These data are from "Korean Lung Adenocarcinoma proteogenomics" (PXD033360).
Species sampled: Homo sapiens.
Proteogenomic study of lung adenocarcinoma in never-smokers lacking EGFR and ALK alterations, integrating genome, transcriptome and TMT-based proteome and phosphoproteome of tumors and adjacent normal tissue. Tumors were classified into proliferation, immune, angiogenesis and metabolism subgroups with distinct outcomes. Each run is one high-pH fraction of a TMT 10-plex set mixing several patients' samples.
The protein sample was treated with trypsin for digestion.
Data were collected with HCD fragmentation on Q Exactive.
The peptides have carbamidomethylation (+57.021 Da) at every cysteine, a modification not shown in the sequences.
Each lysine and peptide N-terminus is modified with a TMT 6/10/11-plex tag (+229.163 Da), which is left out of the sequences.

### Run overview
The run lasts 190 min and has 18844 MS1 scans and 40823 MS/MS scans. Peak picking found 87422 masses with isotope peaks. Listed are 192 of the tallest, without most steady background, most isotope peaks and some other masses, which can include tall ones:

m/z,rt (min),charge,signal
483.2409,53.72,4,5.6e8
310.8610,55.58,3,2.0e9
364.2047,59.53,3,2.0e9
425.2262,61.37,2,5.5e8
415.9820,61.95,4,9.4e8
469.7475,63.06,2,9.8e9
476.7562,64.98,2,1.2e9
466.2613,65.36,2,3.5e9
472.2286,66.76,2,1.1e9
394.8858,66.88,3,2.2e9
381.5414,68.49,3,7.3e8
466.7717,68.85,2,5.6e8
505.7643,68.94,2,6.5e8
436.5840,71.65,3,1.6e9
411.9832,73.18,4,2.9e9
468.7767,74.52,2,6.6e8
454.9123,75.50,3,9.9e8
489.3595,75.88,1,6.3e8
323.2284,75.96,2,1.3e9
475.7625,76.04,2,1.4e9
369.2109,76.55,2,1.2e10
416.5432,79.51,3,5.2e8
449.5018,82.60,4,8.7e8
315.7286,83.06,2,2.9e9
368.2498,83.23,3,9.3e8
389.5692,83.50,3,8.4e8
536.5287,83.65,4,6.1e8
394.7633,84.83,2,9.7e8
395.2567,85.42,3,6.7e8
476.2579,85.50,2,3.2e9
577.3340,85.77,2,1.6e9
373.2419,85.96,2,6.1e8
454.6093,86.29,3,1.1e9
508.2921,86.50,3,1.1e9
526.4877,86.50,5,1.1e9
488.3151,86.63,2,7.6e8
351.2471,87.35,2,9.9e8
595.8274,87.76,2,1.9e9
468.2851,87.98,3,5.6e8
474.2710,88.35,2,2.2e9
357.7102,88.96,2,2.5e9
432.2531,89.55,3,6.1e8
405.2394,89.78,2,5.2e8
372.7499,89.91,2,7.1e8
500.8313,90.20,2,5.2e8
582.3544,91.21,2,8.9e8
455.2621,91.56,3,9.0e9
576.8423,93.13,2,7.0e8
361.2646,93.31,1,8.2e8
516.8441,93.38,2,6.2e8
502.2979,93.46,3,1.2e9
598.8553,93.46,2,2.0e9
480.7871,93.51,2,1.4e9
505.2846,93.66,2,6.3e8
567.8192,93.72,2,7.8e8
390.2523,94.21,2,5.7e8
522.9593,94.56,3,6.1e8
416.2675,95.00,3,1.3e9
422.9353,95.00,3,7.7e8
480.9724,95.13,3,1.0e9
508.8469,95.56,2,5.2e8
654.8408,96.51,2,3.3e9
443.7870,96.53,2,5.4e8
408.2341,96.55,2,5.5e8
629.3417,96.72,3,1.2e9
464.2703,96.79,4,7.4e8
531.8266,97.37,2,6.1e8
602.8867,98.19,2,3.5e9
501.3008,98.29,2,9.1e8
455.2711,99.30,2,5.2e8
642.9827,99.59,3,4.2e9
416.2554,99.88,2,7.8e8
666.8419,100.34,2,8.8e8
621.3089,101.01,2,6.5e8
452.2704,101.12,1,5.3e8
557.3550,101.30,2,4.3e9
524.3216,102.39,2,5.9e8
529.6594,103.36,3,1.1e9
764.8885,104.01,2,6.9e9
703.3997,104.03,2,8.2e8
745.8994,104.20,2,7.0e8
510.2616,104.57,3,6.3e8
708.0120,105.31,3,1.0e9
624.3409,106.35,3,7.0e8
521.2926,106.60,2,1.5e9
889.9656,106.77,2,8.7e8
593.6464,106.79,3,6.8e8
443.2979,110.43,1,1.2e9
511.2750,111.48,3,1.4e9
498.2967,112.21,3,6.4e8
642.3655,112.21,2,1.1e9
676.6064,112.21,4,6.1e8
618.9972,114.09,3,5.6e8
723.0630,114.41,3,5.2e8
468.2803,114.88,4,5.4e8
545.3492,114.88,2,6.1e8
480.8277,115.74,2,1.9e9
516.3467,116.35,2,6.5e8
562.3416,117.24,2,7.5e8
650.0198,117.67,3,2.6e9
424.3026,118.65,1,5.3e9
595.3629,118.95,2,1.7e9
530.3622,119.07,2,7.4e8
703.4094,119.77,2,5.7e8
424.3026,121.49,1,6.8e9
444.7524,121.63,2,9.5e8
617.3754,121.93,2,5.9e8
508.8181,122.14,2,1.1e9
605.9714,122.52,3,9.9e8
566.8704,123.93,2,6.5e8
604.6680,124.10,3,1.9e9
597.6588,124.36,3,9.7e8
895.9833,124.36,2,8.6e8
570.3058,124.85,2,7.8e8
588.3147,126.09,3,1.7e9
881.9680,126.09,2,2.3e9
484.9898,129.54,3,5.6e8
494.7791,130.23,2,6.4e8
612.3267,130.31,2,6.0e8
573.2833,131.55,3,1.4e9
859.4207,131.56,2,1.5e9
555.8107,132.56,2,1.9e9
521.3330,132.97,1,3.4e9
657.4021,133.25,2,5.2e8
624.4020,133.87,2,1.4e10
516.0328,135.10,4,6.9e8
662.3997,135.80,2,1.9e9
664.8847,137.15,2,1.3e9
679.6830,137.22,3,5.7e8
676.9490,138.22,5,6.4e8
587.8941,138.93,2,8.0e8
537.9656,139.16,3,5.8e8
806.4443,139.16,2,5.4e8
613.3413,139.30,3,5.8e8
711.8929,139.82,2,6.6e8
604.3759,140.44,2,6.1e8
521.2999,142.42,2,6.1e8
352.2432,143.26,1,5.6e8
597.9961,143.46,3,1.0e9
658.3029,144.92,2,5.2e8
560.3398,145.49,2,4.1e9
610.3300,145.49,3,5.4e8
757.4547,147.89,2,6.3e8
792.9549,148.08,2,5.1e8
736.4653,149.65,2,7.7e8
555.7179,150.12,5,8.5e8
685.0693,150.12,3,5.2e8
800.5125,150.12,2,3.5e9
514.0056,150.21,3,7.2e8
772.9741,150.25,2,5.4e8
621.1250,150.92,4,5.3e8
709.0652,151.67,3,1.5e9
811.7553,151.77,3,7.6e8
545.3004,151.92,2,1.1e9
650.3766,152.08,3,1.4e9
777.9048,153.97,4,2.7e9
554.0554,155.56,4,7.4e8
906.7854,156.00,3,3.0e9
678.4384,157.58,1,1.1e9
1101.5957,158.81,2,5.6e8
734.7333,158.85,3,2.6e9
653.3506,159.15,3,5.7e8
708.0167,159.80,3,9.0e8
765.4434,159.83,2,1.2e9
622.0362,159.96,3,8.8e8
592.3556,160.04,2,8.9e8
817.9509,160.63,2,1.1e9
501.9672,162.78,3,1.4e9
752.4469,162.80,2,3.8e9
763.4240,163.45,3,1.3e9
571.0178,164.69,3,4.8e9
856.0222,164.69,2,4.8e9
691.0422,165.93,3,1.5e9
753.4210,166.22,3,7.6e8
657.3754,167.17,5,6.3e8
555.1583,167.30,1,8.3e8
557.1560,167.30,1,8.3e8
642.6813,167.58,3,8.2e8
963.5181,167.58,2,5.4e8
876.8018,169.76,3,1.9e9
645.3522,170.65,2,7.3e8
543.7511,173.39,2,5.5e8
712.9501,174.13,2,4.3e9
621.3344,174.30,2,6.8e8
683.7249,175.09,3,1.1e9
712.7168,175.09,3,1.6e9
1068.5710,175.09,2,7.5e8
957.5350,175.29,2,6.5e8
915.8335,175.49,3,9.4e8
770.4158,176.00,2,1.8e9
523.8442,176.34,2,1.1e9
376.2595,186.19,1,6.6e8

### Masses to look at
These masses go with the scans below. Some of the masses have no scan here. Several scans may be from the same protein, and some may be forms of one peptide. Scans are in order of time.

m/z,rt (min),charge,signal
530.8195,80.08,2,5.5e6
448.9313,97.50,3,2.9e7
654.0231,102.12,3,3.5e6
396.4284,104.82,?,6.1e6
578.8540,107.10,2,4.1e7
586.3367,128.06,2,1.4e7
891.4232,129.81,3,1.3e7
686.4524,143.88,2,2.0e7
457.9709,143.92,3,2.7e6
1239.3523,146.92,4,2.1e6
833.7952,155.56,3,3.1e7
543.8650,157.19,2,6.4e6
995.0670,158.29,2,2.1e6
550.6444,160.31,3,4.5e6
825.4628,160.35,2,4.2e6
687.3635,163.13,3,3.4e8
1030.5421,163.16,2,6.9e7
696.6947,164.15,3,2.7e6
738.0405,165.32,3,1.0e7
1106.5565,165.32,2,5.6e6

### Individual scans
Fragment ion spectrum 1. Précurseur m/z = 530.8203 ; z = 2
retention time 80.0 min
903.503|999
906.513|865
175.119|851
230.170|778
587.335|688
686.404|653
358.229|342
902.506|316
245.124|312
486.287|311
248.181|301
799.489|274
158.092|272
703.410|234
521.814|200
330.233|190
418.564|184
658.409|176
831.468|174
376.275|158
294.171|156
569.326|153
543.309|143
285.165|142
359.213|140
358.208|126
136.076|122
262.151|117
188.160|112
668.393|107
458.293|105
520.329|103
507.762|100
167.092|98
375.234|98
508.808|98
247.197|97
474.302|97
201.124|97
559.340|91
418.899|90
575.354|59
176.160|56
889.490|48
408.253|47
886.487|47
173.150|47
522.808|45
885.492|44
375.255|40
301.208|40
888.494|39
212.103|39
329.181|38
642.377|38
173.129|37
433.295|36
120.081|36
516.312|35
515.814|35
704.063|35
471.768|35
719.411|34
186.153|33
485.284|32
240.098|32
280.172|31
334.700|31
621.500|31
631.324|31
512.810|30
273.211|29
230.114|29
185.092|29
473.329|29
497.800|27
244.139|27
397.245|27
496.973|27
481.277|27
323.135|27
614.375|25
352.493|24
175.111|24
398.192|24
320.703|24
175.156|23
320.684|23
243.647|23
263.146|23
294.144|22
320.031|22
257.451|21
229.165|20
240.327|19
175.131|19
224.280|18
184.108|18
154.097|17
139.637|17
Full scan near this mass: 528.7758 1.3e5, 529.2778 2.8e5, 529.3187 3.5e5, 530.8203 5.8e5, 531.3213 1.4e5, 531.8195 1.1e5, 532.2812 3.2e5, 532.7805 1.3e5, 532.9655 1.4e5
Explained peaks: 175.119 (y1) | 262.151 (y2) | 375.234 (y3) | 474.302 (y4) | 575.354 (y5) | 703.410 (y6) | 358.229 (b1) | 486.287 (b2) | 587.335 (b3) | 686.404 (b4) | 799.489 (b5) | 158.092 (y1-NH3) | 244.139 (y2-H2O) | 245.124 (y2-NH3) | 358.208 (y3-NH3) | 569.326 (b3-H2O) | 668.393 (b4-H2O) | 330.233 (a1) | 458.293 (a2) | 559.340 (a3) | 658.409 (a4) | 521.814 (parent-H2O²⁺) | 173.129 (int. TV-CO) | 201.124 (int. TV) | 212.103 (int. QT-H2O) | 230.114 (int. QT) | 329.181 (int. QTV) | 230.170 (intact tag)
Assignment: QQTVLSR (99%)

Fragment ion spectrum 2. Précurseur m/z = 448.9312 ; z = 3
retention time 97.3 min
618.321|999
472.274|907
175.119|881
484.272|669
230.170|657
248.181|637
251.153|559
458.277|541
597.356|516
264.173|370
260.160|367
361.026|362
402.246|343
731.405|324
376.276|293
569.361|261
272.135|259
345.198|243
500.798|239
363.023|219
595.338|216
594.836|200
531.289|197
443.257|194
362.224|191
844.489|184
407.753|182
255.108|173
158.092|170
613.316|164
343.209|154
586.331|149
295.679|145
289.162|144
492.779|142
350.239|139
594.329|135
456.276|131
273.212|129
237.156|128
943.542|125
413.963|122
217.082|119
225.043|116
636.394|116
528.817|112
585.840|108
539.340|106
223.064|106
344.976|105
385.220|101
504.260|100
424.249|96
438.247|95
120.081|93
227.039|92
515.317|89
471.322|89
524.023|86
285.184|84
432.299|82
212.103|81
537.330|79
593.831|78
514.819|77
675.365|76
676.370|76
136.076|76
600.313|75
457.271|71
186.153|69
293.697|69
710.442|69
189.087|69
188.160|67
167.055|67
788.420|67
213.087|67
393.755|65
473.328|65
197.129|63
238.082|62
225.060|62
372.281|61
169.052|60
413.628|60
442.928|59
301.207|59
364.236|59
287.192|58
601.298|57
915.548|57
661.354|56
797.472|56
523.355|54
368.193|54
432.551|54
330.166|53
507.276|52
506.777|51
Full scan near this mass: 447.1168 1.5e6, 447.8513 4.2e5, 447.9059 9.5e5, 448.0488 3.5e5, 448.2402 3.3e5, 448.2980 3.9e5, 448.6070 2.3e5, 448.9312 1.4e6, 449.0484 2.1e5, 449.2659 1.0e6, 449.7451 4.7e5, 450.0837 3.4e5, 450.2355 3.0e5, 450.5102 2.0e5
Explained peaks: 175.119 (y1) | 289.162 (y2) | 402.246 (y3) | 531.289 (y4) | 618.321 (y5) | 731.405 (y6) | 844.489 (y7) | 500.798 (y8²⁺) | 345.198 (b1) | 251.153 (b2²⁺) | 364.236 (b4²⁺) | 407.753 (b5²⁺) | 943.542 (b6) | 472.274 (b6²⁺) | 528.817 (b7²⁺) | 585.840 (b8²⁺) | 158.092 (y1-NH3) | 272.135 (y2-NH3) | 385.220 (y3-NH3) | 600.313 (y5-H2O) | 601.298 (y5-NH3) | 484.272 (b2-NH3) | 597.356 (b3-NH3) | 710.442 (b4-NH3) | 797.472 (b5-NH3) | 915.548 (a6) | 442.928 (parent-H2O³⁺) | 443.257 (parent-NH3³⁺) | 189.087 (int. SE-CO) | 217.082 (int. SE) | 330.166 (int. ISE) | 230.170 (intact tag)
Assignment: DRIISEINR (99%)

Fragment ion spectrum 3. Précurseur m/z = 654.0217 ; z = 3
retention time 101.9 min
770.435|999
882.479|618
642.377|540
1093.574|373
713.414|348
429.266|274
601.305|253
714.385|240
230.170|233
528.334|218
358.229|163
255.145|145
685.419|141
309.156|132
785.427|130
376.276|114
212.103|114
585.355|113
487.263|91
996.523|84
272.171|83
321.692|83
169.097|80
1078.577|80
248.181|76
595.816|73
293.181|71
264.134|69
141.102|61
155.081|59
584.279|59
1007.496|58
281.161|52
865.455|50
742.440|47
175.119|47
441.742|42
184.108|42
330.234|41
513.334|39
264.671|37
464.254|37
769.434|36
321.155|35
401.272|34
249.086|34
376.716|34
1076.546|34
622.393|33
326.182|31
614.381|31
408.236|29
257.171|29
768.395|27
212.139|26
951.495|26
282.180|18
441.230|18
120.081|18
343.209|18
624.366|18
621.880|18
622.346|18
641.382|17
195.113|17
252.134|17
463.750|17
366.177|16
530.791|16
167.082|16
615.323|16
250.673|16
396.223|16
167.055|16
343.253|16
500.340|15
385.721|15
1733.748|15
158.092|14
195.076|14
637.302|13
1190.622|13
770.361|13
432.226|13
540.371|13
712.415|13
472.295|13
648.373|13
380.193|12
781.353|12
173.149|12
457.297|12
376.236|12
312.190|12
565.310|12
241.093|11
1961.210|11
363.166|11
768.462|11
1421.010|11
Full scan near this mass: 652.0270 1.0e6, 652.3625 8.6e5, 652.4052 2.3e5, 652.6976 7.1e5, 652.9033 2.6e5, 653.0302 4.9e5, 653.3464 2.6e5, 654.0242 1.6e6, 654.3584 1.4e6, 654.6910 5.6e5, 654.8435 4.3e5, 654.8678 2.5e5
Explained peaks: 175.119 (y1) | 272.171 (y2) | 343.209 (y3) | 487.263 (y5) | 601.305 (y6) | 714.385 (y7) | 785.427 (y8) | 882.479 (y9) | 441.742 (y9²⁺) | 996.523 (y10) | 1093.574 (y11) | 1190.622 (y12) | 595.816 (y12²⁺) | 358.229 (b1) | 429.266 (b2) | 528.334 (b3) | 585.355 (b4) | 642.377 (b5) | 713.414 (b6) | 770.435 (b7) | 1078.577 (b10) | 158.092 (y1-NH3) | 255.145 (y2-NH3) | 326.182 (y3-NH3) | 584.279 (y6-NH3) | 768.395 (y8-NH3) | 865.455 (y9-NH3) | 1076.546 (y11-NH3) | 615.323 (y13-H2O²⁺) | 624.366 (b5-H2O) | 330.234 (a1) | 401.272 (a2) | 500.340 (a3) | 614.381 (a5) | 685.419 (a6) | 742.440 (a7) | 141.102 (int. PA-CO) | 155.081 (int. GP) | 169.097 (int. PA) | 184.108 (int. PN-CO) | 195.113 (int. PP) | 212.103 (int. PN) | 252.134 (int. GPP) | 282.180 (int. PAI) | 309.156 (int. PPN) | 366.177 (int. GPPN) | 380.193 (int. PNPA) | 396.223 (int. NPAI) | 230.170 (intact tag)
Assignment: QAVGGAGPPNPAINGSAPR (99%)

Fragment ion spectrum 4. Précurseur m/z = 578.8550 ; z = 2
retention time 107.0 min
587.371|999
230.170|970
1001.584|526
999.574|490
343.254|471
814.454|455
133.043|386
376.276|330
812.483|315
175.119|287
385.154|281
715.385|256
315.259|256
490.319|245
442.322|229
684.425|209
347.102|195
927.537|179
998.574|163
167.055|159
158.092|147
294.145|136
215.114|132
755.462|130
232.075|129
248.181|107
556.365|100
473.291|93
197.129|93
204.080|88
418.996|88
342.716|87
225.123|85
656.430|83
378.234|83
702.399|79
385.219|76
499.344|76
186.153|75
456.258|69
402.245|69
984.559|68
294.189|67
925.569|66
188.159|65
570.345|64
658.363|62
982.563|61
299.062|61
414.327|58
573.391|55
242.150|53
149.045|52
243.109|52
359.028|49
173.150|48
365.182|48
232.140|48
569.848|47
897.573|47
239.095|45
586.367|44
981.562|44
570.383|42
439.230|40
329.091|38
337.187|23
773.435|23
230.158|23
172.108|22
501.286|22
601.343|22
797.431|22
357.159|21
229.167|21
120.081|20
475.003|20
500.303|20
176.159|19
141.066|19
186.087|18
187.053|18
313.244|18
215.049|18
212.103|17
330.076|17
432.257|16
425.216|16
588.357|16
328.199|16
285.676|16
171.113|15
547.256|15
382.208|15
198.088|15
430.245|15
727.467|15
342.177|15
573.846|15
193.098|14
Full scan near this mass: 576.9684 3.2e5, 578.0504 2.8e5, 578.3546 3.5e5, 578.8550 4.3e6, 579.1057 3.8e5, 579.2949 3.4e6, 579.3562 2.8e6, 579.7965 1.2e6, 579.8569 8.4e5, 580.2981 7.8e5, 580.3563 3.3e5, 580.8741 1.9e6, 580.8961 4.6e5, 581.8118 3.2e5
Explained peaks: 175.119 (y1) | 232.140 (y2) | 402.245 (y4) | 601.343 (y6) | 658.363 (y7) | 715.385 (y8) | 814.454 (y9) | 343.254 (b1) | 442.322 (b2) | 499.344 (b3) | 556.365 (b4) | 684.425 (b5) | 755.462 (b6) | 812.483 (b7) | 925.569 (b8) | 158.092 (y1-NH3) | 215.114 (y2-NH3) | 328.199 (y3-NH3) | 385.219 (y4-NH3) | 456.258 (y5-NH3) | 797.431 (y9-NH3) | 315.259 (a1) | 414.327 (a2) | 656.430 (a5) | 727.467 (a6) | 897.573 (a8) | 569.848 (parent-H2O²⁺) | 570.345 (parent-NH3²⁺) | 242.150 (int. AGL) | 243.109 (int. GGQ) | 342.177 (int. VGGQ) | 230.170 (intact tag)
Assignment: LVGGQAGLGR (99%)

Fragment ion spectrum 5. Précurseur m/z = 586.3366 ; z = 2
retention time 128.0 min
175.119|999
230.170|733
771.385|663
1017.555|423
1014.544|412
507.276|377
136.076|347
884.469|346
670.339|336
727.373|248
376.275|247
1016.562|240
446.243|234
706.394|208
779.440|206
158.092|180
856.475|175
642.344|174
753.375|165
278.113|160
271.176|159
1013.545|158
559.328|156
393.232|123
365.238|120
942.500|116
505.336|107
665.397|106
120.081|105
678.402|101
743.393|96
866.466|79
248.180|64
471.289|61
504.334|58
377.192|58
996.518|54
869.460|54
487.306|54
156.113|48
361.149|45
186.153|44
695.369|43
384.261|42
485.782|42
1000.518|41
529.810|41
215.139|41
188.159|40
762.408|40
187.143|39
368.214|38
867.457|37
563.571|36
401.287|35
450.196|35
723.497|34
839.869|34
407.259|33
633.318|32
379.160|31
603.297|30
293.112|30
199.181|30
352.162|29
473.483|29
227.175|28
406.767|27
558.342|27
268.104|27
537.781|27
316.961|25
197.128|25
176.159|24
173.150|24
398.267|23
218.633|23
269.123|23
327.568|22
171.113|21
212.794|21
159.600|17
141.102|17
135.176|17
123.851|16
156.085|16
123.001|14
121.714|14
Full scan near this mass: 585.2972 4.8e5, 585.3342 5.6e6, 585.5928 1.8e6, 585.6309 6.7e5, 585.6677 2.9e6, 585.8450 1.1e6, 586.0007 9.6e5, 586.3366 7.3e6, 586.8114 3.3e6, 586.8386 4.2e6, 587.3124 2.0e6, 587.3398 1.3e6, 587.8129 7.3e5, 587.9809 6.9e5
Explained peaks: 175.119 (y1) | 401.287 (y3) | 665.397 (y5) | 779.440 (y6) | 393.232 (b1) | 507.276 (b2) | 670.339 (b3) | 771.385 (b4) | 884.469 (b5) | 158.092 (y1-NH3) | 271.176 (y2-NH3) | 384.261 (y3-NH3) | 762.408 (y6-NH3) | 753.375 (b4-H2O) | 866.466 (b5-H2O) | 365.238 (a1) | 642.344 (a3) | 743.393 (a4) | 856.475 (a5) | 187.143 (int. TL-CO) | 197.128 (int. TL-H2O) | 199.181 (int. LL-CO) | 215.139 (int. TL) | 227.175 (int. LL) | 278.113 (int. NY) | 361.149 (int. NYT-H2O) | 379.160 (int. NYT) | 136.076 (immonium Y) | 230.170 (intact tag)
Assignment: YNYTLLR (95%)
Likely co-fragmented peptide: TDLFYER, 2+, precursor 586.81. Ions: 446.243 (b2) | 559.328 (b3) | 706.394 (b4) | 727.373 (y5) | 869.460 (b5)

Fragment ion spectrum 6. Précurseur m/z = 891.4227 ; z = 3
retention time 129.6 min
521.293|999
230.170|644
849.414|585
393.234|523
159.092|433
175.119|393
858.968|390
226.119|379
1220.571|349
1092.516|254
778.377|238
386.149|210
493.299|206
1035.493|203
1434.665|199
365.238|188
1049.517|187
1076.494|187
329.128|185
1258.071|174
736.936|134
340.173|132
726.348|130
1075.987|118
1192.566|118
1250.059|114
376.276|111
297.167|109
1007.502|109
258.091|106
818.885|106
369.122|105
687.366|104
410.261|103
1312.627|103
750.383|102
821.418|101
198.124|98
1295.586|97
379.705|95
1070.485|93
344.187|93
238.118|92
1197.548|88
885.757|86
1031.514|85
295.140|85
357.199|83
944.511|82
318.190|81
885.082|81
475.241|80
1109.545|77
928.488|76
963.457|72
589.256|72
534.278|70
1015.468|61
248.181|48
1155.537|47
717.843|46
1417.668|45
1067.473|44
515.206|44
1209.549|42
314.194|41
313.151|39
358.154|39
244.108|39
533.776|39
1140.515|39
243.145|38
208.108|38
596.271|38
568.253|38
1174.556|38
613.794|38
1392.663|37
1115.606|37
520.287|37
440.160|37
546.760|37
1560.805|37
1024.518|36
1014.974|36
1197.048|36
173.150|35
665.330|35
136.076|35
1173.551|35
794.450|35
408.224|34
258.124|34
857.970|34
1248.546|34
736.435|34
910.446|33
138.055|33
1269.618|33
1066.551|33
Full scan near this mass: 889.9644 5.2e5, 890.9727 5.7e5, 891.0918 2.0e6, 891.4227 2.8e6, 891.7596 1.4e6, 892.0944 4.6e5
Explained peaks: 175.119 (y1) | 1066.551 (y8) | 533.776 (y8²⁺) | 613.794 (y9²⁺) | 726.348 (y11²⁺) | 818.885 (y13²⁺) | 1075.987 (y17²⁺) | 393.234 (b1) | 521.293 (b2) | 778.377 (b4) | 849.414 (b5) | 1035.493 (b6) | 1092.516 (b7) | 1220.571 (b8) | 314.194 (y2-NH3) | 1049.517 (y8-NH3) | 1209.549 (y9-NH3) | 1434.665 (y11-NH3) | 1067.473 (y17-NH3²⁺) | 365.238 (a1) | 493.299 (a2) | 750.383 (a4) | 821.418 (a5) | 1007.502 (a6) | 885.082 (parent-H2O³⁺) | 198.124 (int. QP-CO) | 226.119 (int. QP) | 244.108 (int. WG) | 258.091 (int. PC) | 258.124 (int. AW) | 295.140 (int. PQS-H2O) | 313.151 (int. PQS) | 329.128 (int. PCA) | 386.149 (int. QPC) | 515.206 (int. PCAW) | 136.076 (immonium Y) | 159.092 (immonium W) | 230.170 (intact tag) | 534.278 (y8²⁺+i) | 1076.494 (y17²⁺+i)
Assignment: YQPCAWGQPQCPQSIM[+15.9949]YRR isolated at M+1 (90%); else YQPCAWGQPQCP[+15.9949]QSIMYRR isolated at M+1 (10%)
The fragments leave the site open.

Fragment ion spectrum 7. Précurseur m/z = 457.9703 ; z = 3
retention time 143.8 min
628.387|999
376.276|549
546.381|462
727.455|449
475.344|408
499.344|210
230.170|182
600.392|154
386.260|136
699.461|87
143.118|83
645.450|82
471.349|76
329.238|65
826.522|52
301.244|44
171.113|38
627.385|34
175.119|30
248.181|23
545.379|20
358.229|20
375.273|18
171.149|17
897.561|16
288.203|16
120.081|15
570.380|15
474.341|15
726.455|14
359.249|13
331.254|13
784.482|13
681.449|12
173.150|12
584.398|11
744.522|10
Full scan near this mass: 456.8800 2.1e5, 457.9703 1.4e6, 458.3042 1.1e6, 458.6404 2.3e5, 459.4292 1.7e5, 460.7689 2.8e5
Explained peaks: 376.276 (y1) | 475.344 (y2) | 546.381 (y3) | 645.450 (y4) | 744.522 (y5) | 329.238 (b1) | 386.260 (b2) | 499.344 (b3) | 628.387 (b4) | 727.455 (b5) | 826.522 (b6) | 897.561 (b7) | 359.249 (y1-NH3) | 301.244 (a1) | 471.349 (a3) | 600.392 (a4) | 699.461 (a5) | 143.118 (int. GL-CO) | 171.113 (int. GL) | 230.170 (intact tag)
Assignment: VGLQ[+0.9840]VVAVK (99%)

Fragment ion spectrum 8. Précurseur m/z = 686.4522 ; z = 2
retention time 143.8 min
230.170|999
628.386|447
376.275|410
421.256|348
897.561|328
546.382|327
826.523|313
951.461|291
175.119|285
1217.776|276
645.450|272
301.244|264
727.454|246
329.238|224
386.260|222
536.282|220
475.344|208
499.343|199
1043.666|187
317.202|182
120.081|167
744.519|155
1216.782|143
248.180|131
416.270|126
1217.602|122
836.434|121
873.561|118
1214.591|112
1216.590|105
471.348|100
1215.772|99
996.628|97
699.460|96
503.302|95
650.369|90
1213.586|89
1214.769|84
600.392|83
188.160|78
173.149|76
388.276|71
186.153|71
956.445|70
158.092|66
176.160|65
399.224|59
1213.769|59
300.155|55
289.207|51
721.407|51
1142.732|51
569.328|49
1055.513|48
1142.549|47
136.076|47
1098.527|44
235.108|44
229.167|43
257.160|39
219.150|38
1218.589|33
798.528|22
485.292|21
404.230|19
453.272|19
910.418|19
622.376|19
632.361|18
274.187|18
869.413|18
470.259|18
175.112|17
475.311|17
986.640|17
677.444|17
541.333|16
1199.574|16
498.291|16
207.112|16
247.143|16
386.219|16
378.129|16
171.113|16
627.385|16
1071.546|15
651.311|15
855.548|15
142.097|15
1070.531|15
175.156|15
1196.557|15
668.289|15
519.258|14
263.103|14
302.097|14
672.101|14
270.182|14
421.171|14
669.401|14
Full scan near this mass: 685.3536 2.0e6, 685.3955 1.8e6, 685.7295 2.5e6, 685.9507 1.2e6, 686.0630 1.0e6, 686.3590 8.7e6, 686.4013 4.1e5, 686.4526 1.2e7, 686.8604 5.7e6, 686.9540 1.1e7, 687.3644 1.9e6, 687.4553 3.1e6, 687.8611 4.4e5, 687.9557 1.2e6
The same neutral mass as scan 7, at another charge and at about the same time. Recurring here: scan 7's b5, b6, b7, y1, y2, y3, y4 and y5.
Explained peaks: 376.275 (y1) | 475.344 (y2) | 546.382 (y3) | 645.450 (y4) | 744.519 (y5) | 873.561 (y6) | 986.640 (y7) | 1043.666 (y8) | 329.238 (b1) | 386.260 (b2) | 499.343 (b3) | 628.386 (b4) | 727.454 (b5) | 826.523 (b6) | 897.561 (b7) | 996.628 (b8) | 301.244 (a1) | 471.348 (a3) | 600.392 (a4) | 699.460 (a5) | 798.528 (a6) | 677.444 (parent-H2O²⁺) | 171.113 (int. GL) | 270.182 (int. VVA) | 300.155 (int. GLQ[+0.9840]) | 399.224 (int. GLQ[+0.9840]V) | 230.170 (intact tag)
Assignment: VGLQ[+0.9840]VVAVK (99%)

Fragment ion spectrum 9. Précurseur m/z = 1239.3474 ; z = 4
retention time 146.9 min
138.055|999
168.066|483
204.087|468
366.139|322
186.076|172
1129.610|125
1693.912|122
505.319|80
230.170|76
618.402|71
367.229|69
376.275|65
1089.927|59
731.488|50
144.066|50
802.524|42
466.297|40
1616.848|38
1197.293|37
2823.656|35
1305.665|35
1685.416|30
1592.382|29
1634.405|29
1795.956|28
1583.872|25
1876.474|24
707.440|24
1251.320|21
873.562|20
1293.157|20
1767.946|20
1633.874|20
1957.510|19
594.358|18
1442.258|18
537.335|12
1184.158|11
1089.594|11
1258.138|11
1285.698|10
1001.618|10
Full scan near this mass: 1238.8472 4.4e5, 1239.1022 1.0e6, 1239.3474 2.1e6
Explained peaks: 376.275 (y1) | 505.319 (y2) | 618.402 (y3) | 731.488 (y4) | 802.524 (y5) | 873.562 (y6) | 1001.618 (y7) | 367.229 (b1) | 466.297 (b2) | 537.335 (b3) | 594.358 (b4) | 707.440 (b5) | 138.055 (ox HexNAc fragment) | 144.066 (ox HexNAc fragment) | 168.066 (ox HexNAc-2H2O) | 186.076 (ox HexNAc-H2O) | 204.087 (ox HexNAc) | 366.139 (ox HexHexNAc) | 1129.610 (Y1³⁺) | 1197.293 (Y2³⁺) | 1251.320 (Y3³⁺) | 1592.382 (Y0²⁺) | 1693.912 (Y1²⁺) | 1876.474 (Y3²⁺) | 1957.510 (Y4²⁺) | 230.170 (intact tag)
Assignment: HVAGLWAGLRETNTTSQMQAALLEK with an N-glycan of about 1769 Da, composition not settled, taking the precursor as the M+2 isotope peak (90%)

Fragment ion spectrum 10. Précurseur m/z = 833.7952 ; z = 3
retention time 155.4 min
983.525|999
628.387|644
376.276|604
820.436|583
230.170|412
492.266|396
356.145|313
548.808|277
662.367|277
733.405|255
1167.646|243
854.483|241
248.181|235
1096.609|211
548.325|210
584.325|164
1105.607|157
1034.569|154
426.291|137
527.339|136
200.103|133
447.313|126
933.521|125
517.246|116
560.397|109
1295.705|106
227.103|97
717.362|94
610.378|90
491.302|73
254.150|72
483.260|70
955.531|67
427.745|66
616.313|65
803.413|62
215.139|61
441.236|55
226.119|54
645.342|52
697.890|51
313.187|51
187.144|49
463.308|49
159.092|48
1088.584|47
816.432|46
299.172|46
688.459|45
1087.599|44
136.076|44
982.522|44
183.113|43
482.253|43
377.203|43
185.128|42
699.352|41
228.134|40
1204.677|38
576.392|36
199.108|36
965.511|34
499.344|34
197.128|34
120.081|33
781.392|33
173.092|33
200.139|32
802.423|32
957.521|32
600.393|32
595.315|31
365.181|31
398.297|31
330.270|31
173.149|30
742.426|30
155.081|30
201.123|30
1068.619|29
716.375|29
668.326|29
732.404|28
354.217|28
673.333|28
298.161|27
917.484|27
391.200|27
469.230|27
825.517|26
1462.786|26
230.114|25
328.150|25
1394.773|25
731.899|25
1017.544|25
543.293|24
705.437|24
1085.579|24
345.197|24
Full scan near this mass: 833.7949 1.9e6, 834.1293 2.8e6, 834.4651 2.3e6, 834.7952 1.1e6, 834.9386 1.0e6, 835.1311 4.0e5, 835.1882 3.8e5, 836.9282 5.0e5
Explained peaks: 376.276 (y1) | 491.302 (y2) | 548.325 (y3) | 662.367 (y4) | 733.405 (y5) | 820.436 (y6) | 933.521 (y7) | 1034.569 (y8) | 1105.607 (y9) | 1204.677 (y10) | 426.291 (b2) | 527.339 (b3) | 628.387 (b4) | 854.483 (b6) | 983.525 (b7) | 1096.609 (b8) | 1167.646 (b9) | 1295.705 (b10) | 1394.773 (b11) | 645.342 (y4-NH3) | 716.375 (y5-NH3) | 802.423 (y6-H2O) | 803.413 (y6-NH3) | 1017.544 (y8-NH3) | 1087.599 (y9-H2O) | 1088.584 (y9-NH3) | 610.378 (b4-H2O) | 965.511 (b7-H2O) | 398.297 (a2) | 499.344 (a3) | 600.393 (a4) | 955.531 (a7) | 1068.619 (a8) | 155.081 (int. AT-H2O) | 173.092 (int. AT) | 183.113 (int. VT-H2O) | 185.128 (int. IA) | 187.144 (int. TI-CO) | 197.128 (int. TI-H2O) | 199.108 (int. TP) | 200.103 (int. AQ) | 200.139 (int. QV-CO) | 201.123 (int. VT) | 215.139 (int. TI) | 227.103 (int. PE) | 228.134 (int. QV) | 299.172 (int. AQV) | 313.187 (int. IAQ) | 328.150 (int. TPE) | 356.145 (int. PEE) | 469.230 (int. PEEI) | 668.326 (int. PEEIAQ) | 230.170 (intact tag)
Assignment: PVTTPEEIAQVATISANGDK (99%)

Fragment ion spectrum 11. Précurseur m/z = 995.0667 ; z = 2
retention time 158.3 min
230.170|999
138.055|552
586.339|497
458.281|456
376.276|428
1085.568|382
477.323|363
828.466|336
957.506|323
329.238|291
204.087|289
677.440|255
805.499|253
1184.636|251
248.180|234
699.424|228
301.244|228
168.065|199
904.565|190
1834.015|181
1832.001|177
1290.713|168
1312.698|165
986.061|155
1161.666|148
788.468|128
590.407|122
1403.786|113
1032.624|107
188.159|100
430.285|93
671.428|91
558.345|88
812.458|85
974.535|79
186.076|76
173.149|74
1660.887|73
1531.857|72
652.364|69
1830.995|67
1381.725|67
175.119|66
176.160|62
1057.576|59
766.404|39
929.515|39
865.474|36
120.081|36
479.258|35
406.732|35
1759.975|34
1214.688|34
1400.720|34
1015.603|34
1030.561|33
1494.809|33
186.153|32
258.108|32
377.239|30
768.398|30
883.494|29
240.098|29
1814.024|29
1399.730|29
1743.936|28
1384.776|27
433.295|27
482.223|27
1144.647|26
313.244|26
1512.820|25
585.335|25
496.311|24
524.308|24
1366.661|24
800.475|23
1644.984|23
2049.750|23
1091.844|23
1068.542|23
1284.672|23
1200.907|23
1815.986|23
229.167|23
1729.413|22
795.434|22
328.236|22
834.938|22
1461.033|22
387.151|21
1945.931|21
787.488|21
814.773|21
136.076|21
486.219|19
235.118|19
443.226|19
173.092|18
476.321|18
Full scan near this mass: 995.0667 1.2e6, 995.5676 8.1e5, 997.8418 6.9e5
Explained peaks: 376.276 (y1) | 477.323 (y2) | 590.407 (y3) | 677.440 (y4) | 805.499 (y5) | 904.565 (y6) | 1032.624 (y7) | 1161.666 (y8) | 1290.713 (y9) | 1403.786 (y10) | 1531.857 (y11) | 1660.887 (y12) | 329.238 (b1) | 458.281 (b2) | 586.339 (b3) | 699.424 (b4) | 828.466 (b5) | 957.506 (b6) | 1085.568 (b7) | 1184.636 (b8) | 1312.698 (b9) | 1399.730 (b10) | 1512.820 (b11) | 787.488 (y5-H2O) | 788.468 (y5-NH3) | 1015.603 (y7-NH3) | 1144.647 (y8-NH3) | 1068.542 (b7-NH3) | 1381.725 (b10-H2O) | 1494.809 (b11-H2O) | 301.244 (a1) | 430.285 (a2) | 558.345 (a3) | 671.428 (a4) | 800.475 (a5) | 929.515 (a6) | 1057.576 (a7) | 986.061 (parent-H2O²⁺) | 258.108 (int. Q[+0.9840]Q) | 387.151 (int. EEQ) | 443.226 (int. QVQS) | 486.219 (int. EEQV) | 230.170 (intact tag)
Assignment: VQ[+0.9840]QLEEQVQSLTK (99%)

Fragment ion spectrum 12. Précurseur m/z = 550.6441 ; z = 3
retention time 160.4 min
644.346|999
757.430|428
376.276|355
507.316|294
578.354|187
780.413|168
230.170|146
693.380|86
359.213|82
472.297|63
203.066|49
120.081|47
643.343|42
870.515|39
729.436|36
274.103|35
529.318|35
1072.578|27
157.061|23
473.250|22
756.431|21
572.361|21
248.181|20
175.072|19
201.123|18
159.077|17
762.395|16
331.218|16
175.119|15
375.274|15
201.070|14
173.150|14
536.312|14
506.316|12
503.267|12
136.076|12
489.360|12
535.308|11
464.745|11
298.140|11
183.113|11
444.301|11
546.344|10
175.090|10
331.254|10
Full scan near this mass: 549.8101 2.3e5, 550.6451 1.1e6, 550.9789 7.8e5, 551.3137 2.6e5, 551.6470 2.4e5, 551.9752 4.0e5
Explained peaks: 376.276 (y1) | 507.316 (y2) | 578.354 (y3) | 693.380 (y4) | 780.413 (y5) | 359.213 (b1) | 472.297 (b2) | 529.318 (b3) | 644.346 (b4) | 757.430 (b5) | 870.515 (b6) | 1072.578 (b8) | 762.395 (y5-H2O) | 331.218 (a1) | 444.301 (a2) | 729.436 (a5) | 175.072 (int. SD-CO) | 183.113 (int. IS-H2O) | 201.123 (int. IS) | 203.066 (int. SD) | 274.103 (int. SDA) | 230.170 (intact tag)
Assignment: EIGN[+0.9840]IISDAMK (99%)

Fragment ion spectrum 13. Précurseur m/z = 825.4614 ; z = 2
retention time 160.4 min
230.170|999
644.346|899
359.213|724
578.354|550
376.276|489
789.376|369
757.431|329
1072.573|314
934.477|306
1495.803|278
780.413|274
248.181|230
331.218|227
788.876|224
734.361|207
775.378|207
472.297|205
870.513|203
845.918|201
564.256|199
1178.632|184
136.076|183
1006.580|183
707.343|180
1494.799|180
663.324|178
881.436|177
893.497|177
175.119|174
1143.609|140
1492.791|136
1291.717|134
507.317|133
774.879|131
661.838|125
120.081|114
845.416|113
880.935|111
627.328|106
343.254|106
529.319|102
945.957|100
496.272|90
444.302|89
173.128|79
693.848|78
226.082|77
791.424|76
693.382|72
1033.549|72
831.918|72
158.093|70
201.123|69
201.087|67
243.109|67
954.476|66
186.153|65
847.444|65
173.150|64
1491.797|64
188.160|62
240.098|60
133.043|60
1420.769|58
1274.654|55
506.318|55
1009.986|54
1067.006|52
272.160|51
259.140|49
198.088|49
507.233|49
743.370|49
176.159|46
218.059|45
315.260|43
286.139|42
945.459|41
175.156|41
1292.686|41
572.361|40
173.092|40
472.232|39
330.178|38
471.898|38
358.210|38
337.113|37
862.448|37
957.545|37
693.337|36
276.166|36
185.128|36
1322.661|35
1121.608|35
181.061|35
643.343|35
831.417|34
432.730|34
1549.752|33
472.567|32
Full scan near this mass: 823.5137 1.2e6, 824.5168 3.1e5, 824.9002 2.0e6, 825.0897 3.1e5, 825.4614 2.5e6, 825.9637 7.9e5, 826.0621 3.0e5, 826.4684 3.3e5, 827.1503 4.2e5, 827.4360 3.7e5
Same neutral mass as scan 12, in a different charge state and at about the same time. The peaks in common include scan 12's b5, b6, b8, y1, y2, y3, y4 and y5.
Explained peaks: 376.276 (y1) | 507.317 (y2) | 578.354 (y3) | 693.382 (y4) | 780.413 (y5) | 893.497 (y6) | 1006.580 (y7) | 1121.608 (y8) | 1178.632 (y9) | 1291.717 (y10) | 359.213 (b1) | 472.297 (b2) | 529.319 (b3) | 644.346 (b4) | 757.431 (b5) | 870.513 (b6) | 957.545 (b7) | 1072.573 (b8) | 1143.609 (b9) | 1274.654 (b10) | 331.218 (a1) | 444.302 (a2) | 173.128 (int. IS-CO) | 201.123 (int. IS) | 286.139 (int. IGN[+0.9840]) | 230.170 (intact tag)
Assignment: EIGN[+0.9840]IISDAMK (99%)

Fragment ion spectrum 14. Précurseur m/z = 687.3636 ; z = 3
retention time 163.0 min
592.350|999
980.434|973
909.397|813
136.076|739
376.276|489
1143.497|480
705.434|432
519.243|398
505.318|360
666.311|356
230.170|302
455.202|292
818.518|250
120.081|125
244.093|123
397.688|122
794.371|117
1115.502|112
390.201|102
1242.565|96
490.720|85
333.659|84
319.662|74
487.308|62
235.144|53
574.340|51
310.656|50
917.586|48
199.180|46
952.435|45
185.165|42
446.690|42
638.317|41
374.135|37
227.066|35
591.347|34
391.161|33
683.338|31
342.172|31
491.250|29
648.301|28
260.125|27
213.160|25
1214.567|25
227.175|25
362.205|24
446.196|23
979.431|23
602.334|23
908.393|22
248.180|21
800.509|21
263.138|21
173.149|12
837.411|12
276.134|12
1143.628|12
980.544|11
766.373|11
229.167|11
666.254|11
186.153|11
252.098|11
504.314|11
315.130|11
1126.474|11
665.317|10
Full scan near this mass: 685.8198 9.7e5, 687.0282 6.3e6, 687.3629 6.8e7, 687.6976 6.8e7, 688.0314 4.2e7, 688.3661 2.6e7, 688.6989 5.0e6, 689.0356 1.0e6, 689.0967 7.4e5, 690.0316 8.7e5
Explained peaks: 376.276 (y1) | 505.318 (y2) | 592.350 (y3) | 705.434 (y4) | 818.518 (y5) | 917.586 (y6) | 390.201 (b1) | 519.243 (b2) | 666.311 (b3) | 794.371 (b4) | 909.397 (b5) | 980.434 (b6) | 1143.497 (b7) | 1242.565 (b8) | 487.308 (y2-H2O) | 574.340 (y3-H2O) | 800.509 (y5-H2O) | 648.301 (b3-H2O) | 1126.474 (b7-NH3) | 362.205 (a1) | 491.250 (a2) | 638.317 (a3) | 766.373 (a4) | 952.435 (a6) | 1115.502 (a7) | 1214.567 (a8) | 185.165 (int. VL-CO) | 199.180 (int. LL-CO) | 213.160 (int. VL) | 227.175 (int. LL) | 235.144 (int. YV-CO) | 244.093 (int. QD) | 263.138 (int. YV) | 276.134 (int. FQ) | 315.130 (int. QDA) | 391.161 (int. FQD) | 120.081 (immonium F) | 136.076 (immonium Y) | 230.170 (intact tag)
Assignment: CEFQDAYVLLSEK (99%)

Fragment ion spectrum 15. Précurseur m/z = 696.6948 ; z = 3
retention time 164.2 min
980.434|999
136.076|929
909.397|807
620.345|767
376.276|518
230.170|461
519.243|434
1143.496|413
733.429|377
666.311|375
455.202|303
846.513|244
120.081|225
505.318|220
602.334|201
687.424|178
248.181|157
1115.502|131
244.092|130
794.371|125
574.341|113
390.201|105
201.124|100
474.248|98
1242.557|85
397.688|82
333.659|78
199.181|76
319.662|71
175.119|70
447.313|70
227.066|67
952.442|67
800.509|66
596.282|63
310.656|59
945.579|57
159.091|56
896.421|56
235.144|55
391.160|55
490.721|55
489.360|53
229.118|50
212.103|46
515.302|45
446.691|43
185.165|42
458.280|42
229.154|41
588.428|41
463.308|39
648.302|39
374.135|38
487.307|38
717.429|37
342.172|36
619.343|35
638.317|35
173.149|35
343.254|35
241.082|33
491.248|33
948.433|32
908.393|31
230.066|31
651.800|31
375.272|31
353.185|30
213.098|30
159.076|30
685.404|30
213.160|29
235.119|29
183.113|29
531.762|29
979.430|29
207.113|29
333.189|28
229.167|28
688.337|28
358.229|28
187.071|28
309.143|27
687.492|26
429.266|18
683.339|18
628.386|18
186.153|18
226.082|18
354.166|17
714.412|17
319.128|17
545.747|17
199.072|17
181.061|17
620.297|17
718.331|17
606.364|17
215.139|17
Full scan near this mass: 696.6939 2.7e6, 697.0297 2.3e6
Compared with scan 14, the neutral mass is about 27.99 Da heavier. The peaks in common include scan 14's b3, b4, b5, b6, b7, b8, y1 and y2. Shifted by that mass: scan 14's y3 to 620.345, y4 to 733.429, y5 to 846.513, y6 to 945.579.
Explained peaks: 376.276 (y1) | 505.318 (y2) | 620.345 (y3) | 733.429 (y4) | 846.513 (y5) | 945.579 (y6) | 390.201 (b1) | 519.243 (b2) | 666.311 (b3) | 794.371 (b4) | 909.397 (b5) | 980.434 (b6) | 1143.496 (b7) | 1242.557 (b8) | 487.307 (y2-H2O) | 602.334 (y3-H2O) | 648.302 (b3-H2O) | 491.248 (a2) | 638.317 (a3) | 952.442 (a6) | 1115.502 (a7) | 159.076 (int. DA-CO) | 185.165 (int. VL-CO) | 187.071 (int. DA) | 201.124 (int. LS[+27.9949]-CO) | 213.160 (int. VL) | 229.118 (int. LS[+27.9949]) | 244.092 (int. QD) | 391.160 (int. FQD) | 120.081 (immonium F) | 136.076 (immonium Y) | 230.170 (intact tag)
Assignment: CEFQDAYVLLS[+27.9949]EK (90%)

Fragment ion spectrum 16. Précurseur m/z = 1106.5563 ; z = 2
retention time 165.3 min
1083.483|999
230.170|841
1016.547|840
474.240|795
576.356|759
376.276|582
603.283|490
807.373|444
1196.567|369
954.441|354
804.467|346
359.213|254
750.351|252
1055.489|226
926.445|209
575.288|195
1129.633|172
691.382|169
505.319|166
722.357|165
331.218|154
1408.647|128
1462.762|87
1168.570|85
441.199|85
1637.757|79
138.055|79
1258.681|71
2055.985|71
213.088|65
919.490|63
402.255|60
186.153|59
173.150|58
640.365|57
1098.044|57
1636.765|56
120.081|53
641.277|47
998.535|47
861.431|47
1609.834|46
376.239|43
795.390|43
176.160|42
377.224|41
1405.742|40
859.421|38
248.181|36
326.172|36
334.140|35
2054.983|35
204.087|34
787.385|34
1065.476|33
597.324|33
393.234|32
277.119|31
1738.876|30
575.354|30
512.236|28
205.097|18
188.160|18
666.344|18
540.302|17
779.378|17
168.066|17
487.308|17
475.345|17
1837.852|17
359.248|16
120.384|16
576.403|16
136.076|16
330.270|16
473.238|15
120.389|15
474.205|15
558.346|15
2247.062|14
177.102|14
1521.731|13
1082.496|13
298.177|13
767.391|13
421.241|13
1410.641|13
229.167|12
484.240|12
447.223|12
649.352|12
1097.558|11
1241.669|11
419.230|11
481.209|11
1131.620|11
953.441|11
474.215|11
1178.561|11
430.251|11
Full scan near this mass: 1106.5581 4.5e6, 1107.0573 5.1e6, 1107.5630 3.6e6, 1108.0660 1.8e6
Explained peaks: 376.276 (y1) | 505.319 (y2) | 576.356 (y3) | 691.382 (y4) | 804.467 (y5) | 919.490 (y6) | 1016.547 (y7) | 1129.633 (y8) | 1258.681 (y9) | 1405.742 (y10) | 1462.762 (y11) | 1609.834 (y12) | 1738.876 (y13) | 359.213 (b1) | 474.240 (b2) | 603.283 (b3) | 750.351 (b4) | 807.373 (b5) | 954.441 (b6) | 1083.483 (b7) | 1196.567 (b8) | 1408.647 (b10) | 1521.731 (b11) | 1636.765 (b12) | 359.248 (y1-NH3) | 487.308 (y2-H2O) | 558.346 (y3-H2O) | 998.535 (y7-H2O) | 861.431 (y13-NH3²⁺) | 1065.476 (b7-H2O) | 1178.561 (b8-H2O) | 331.218 (a1) | 575.288 (a3) | 722.357 (a4) | 779.378 (a5) | 926.445 (a6) | 1055.489 (a7) | 1168.570 (a8) | 1097.558 (parent-H2O²⁺) | 1098.044 (parent-NH3²⁺) | 177.102 (int. FG-CO) | 205.097 (int. FG) | 213.088 (int. PD) | 277.119 (int. EF) | 326.172 (int. IPD) | 334.140 (int. EFG) | 441.199 (int. PDID) | 447.223 (int. GFEI) | 481.209 (int. EFGF) | 512.236 (int. PDIDA) | 641.277 (int. PDIDAE) | 120.081 (immonium F) | 230.170 (intact tag) | 1637.757 (b12+i)
Assignment: EDEFGFEIPDIDAEK (99%)

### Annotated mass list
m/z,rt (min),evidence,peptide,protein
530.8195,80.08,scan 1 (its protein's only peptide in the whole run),QQTVLSR,MTUS1 (rests on one peptide)
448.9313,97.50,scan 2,DRIISEINR,EMILIN1
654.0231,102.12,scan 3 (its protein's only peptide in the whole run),QAVGGAGPPNPAINGSAPR,SHC1 (rests on one peptide)
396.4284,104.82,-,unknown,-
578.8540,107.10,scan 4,LVGGQAGLGR,EMILIN1
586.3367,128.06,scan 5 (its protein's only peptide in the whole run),YNYTLLR,UBXN6 (rests on one peptide)
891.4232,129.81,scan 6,YQPCAWGQPQCPQSIM[+15.9949]YRR isolated at M+1 (site uncertain),EMILIN1
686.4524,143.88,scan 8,VGLQ[+0.9840]VVAVK,HSPD1
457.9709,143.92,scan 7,VGLQ[+0.9840]VVAVK,HSPD1
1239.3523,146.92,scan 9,"HVAGLWAGLRETNTTSQMQAALLEK carrying about 1769 Da of N-glycan of unsettled composition, taking the precursor as the M+2 isotope peak",EMILIN1
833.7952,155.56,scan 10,PVTTPEEIAQVATISANGDK,HSPD1
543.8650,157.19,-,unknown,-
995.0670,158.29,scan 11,VQ[+0.9840]QLEEQVQSLTK,EMILIN1
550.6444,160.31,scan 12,EIGN[+0.9840]IISDAMK,HSPD1
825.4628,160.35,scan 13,EIGN[+0.9840]IISDAMK,HSPD1
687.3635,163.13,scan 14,CEFQDAYVLLSEK,HSPD1
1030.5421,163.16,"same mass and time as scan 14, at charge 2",CEFQDAYVLLSEK,HSPD1
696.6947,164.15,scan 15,CEFQDAYVLLS[+27.9949]EK,HSPD1
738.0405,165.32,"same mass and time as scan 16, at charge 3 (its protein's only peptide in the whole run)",EDEFGFEIPDIDAEK,NDUFAB1 (rests on one peptide)
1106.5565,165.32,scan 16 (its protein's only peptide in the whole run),EDEFGFEIPDIDAEK,NDUFAB1 (rests on one peptide)

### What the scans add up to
- Scans 2, 4, 6, 9 and 11: 5 peptides of EMILIN-1 (EMILIN1, Q9Y6C2). These scans cover residues 82-100, 178-190, 683-691 and 754-788 of its 1016 residues.
- Scans 7, 8, 10, 12, 13, 14 and 15: 4 peptides of 60 kDa heat shock protein, mitochondrial (HSPD1, P10809). These scans cover residues 161-191, 237-249 and 293-301 of its 573 residues.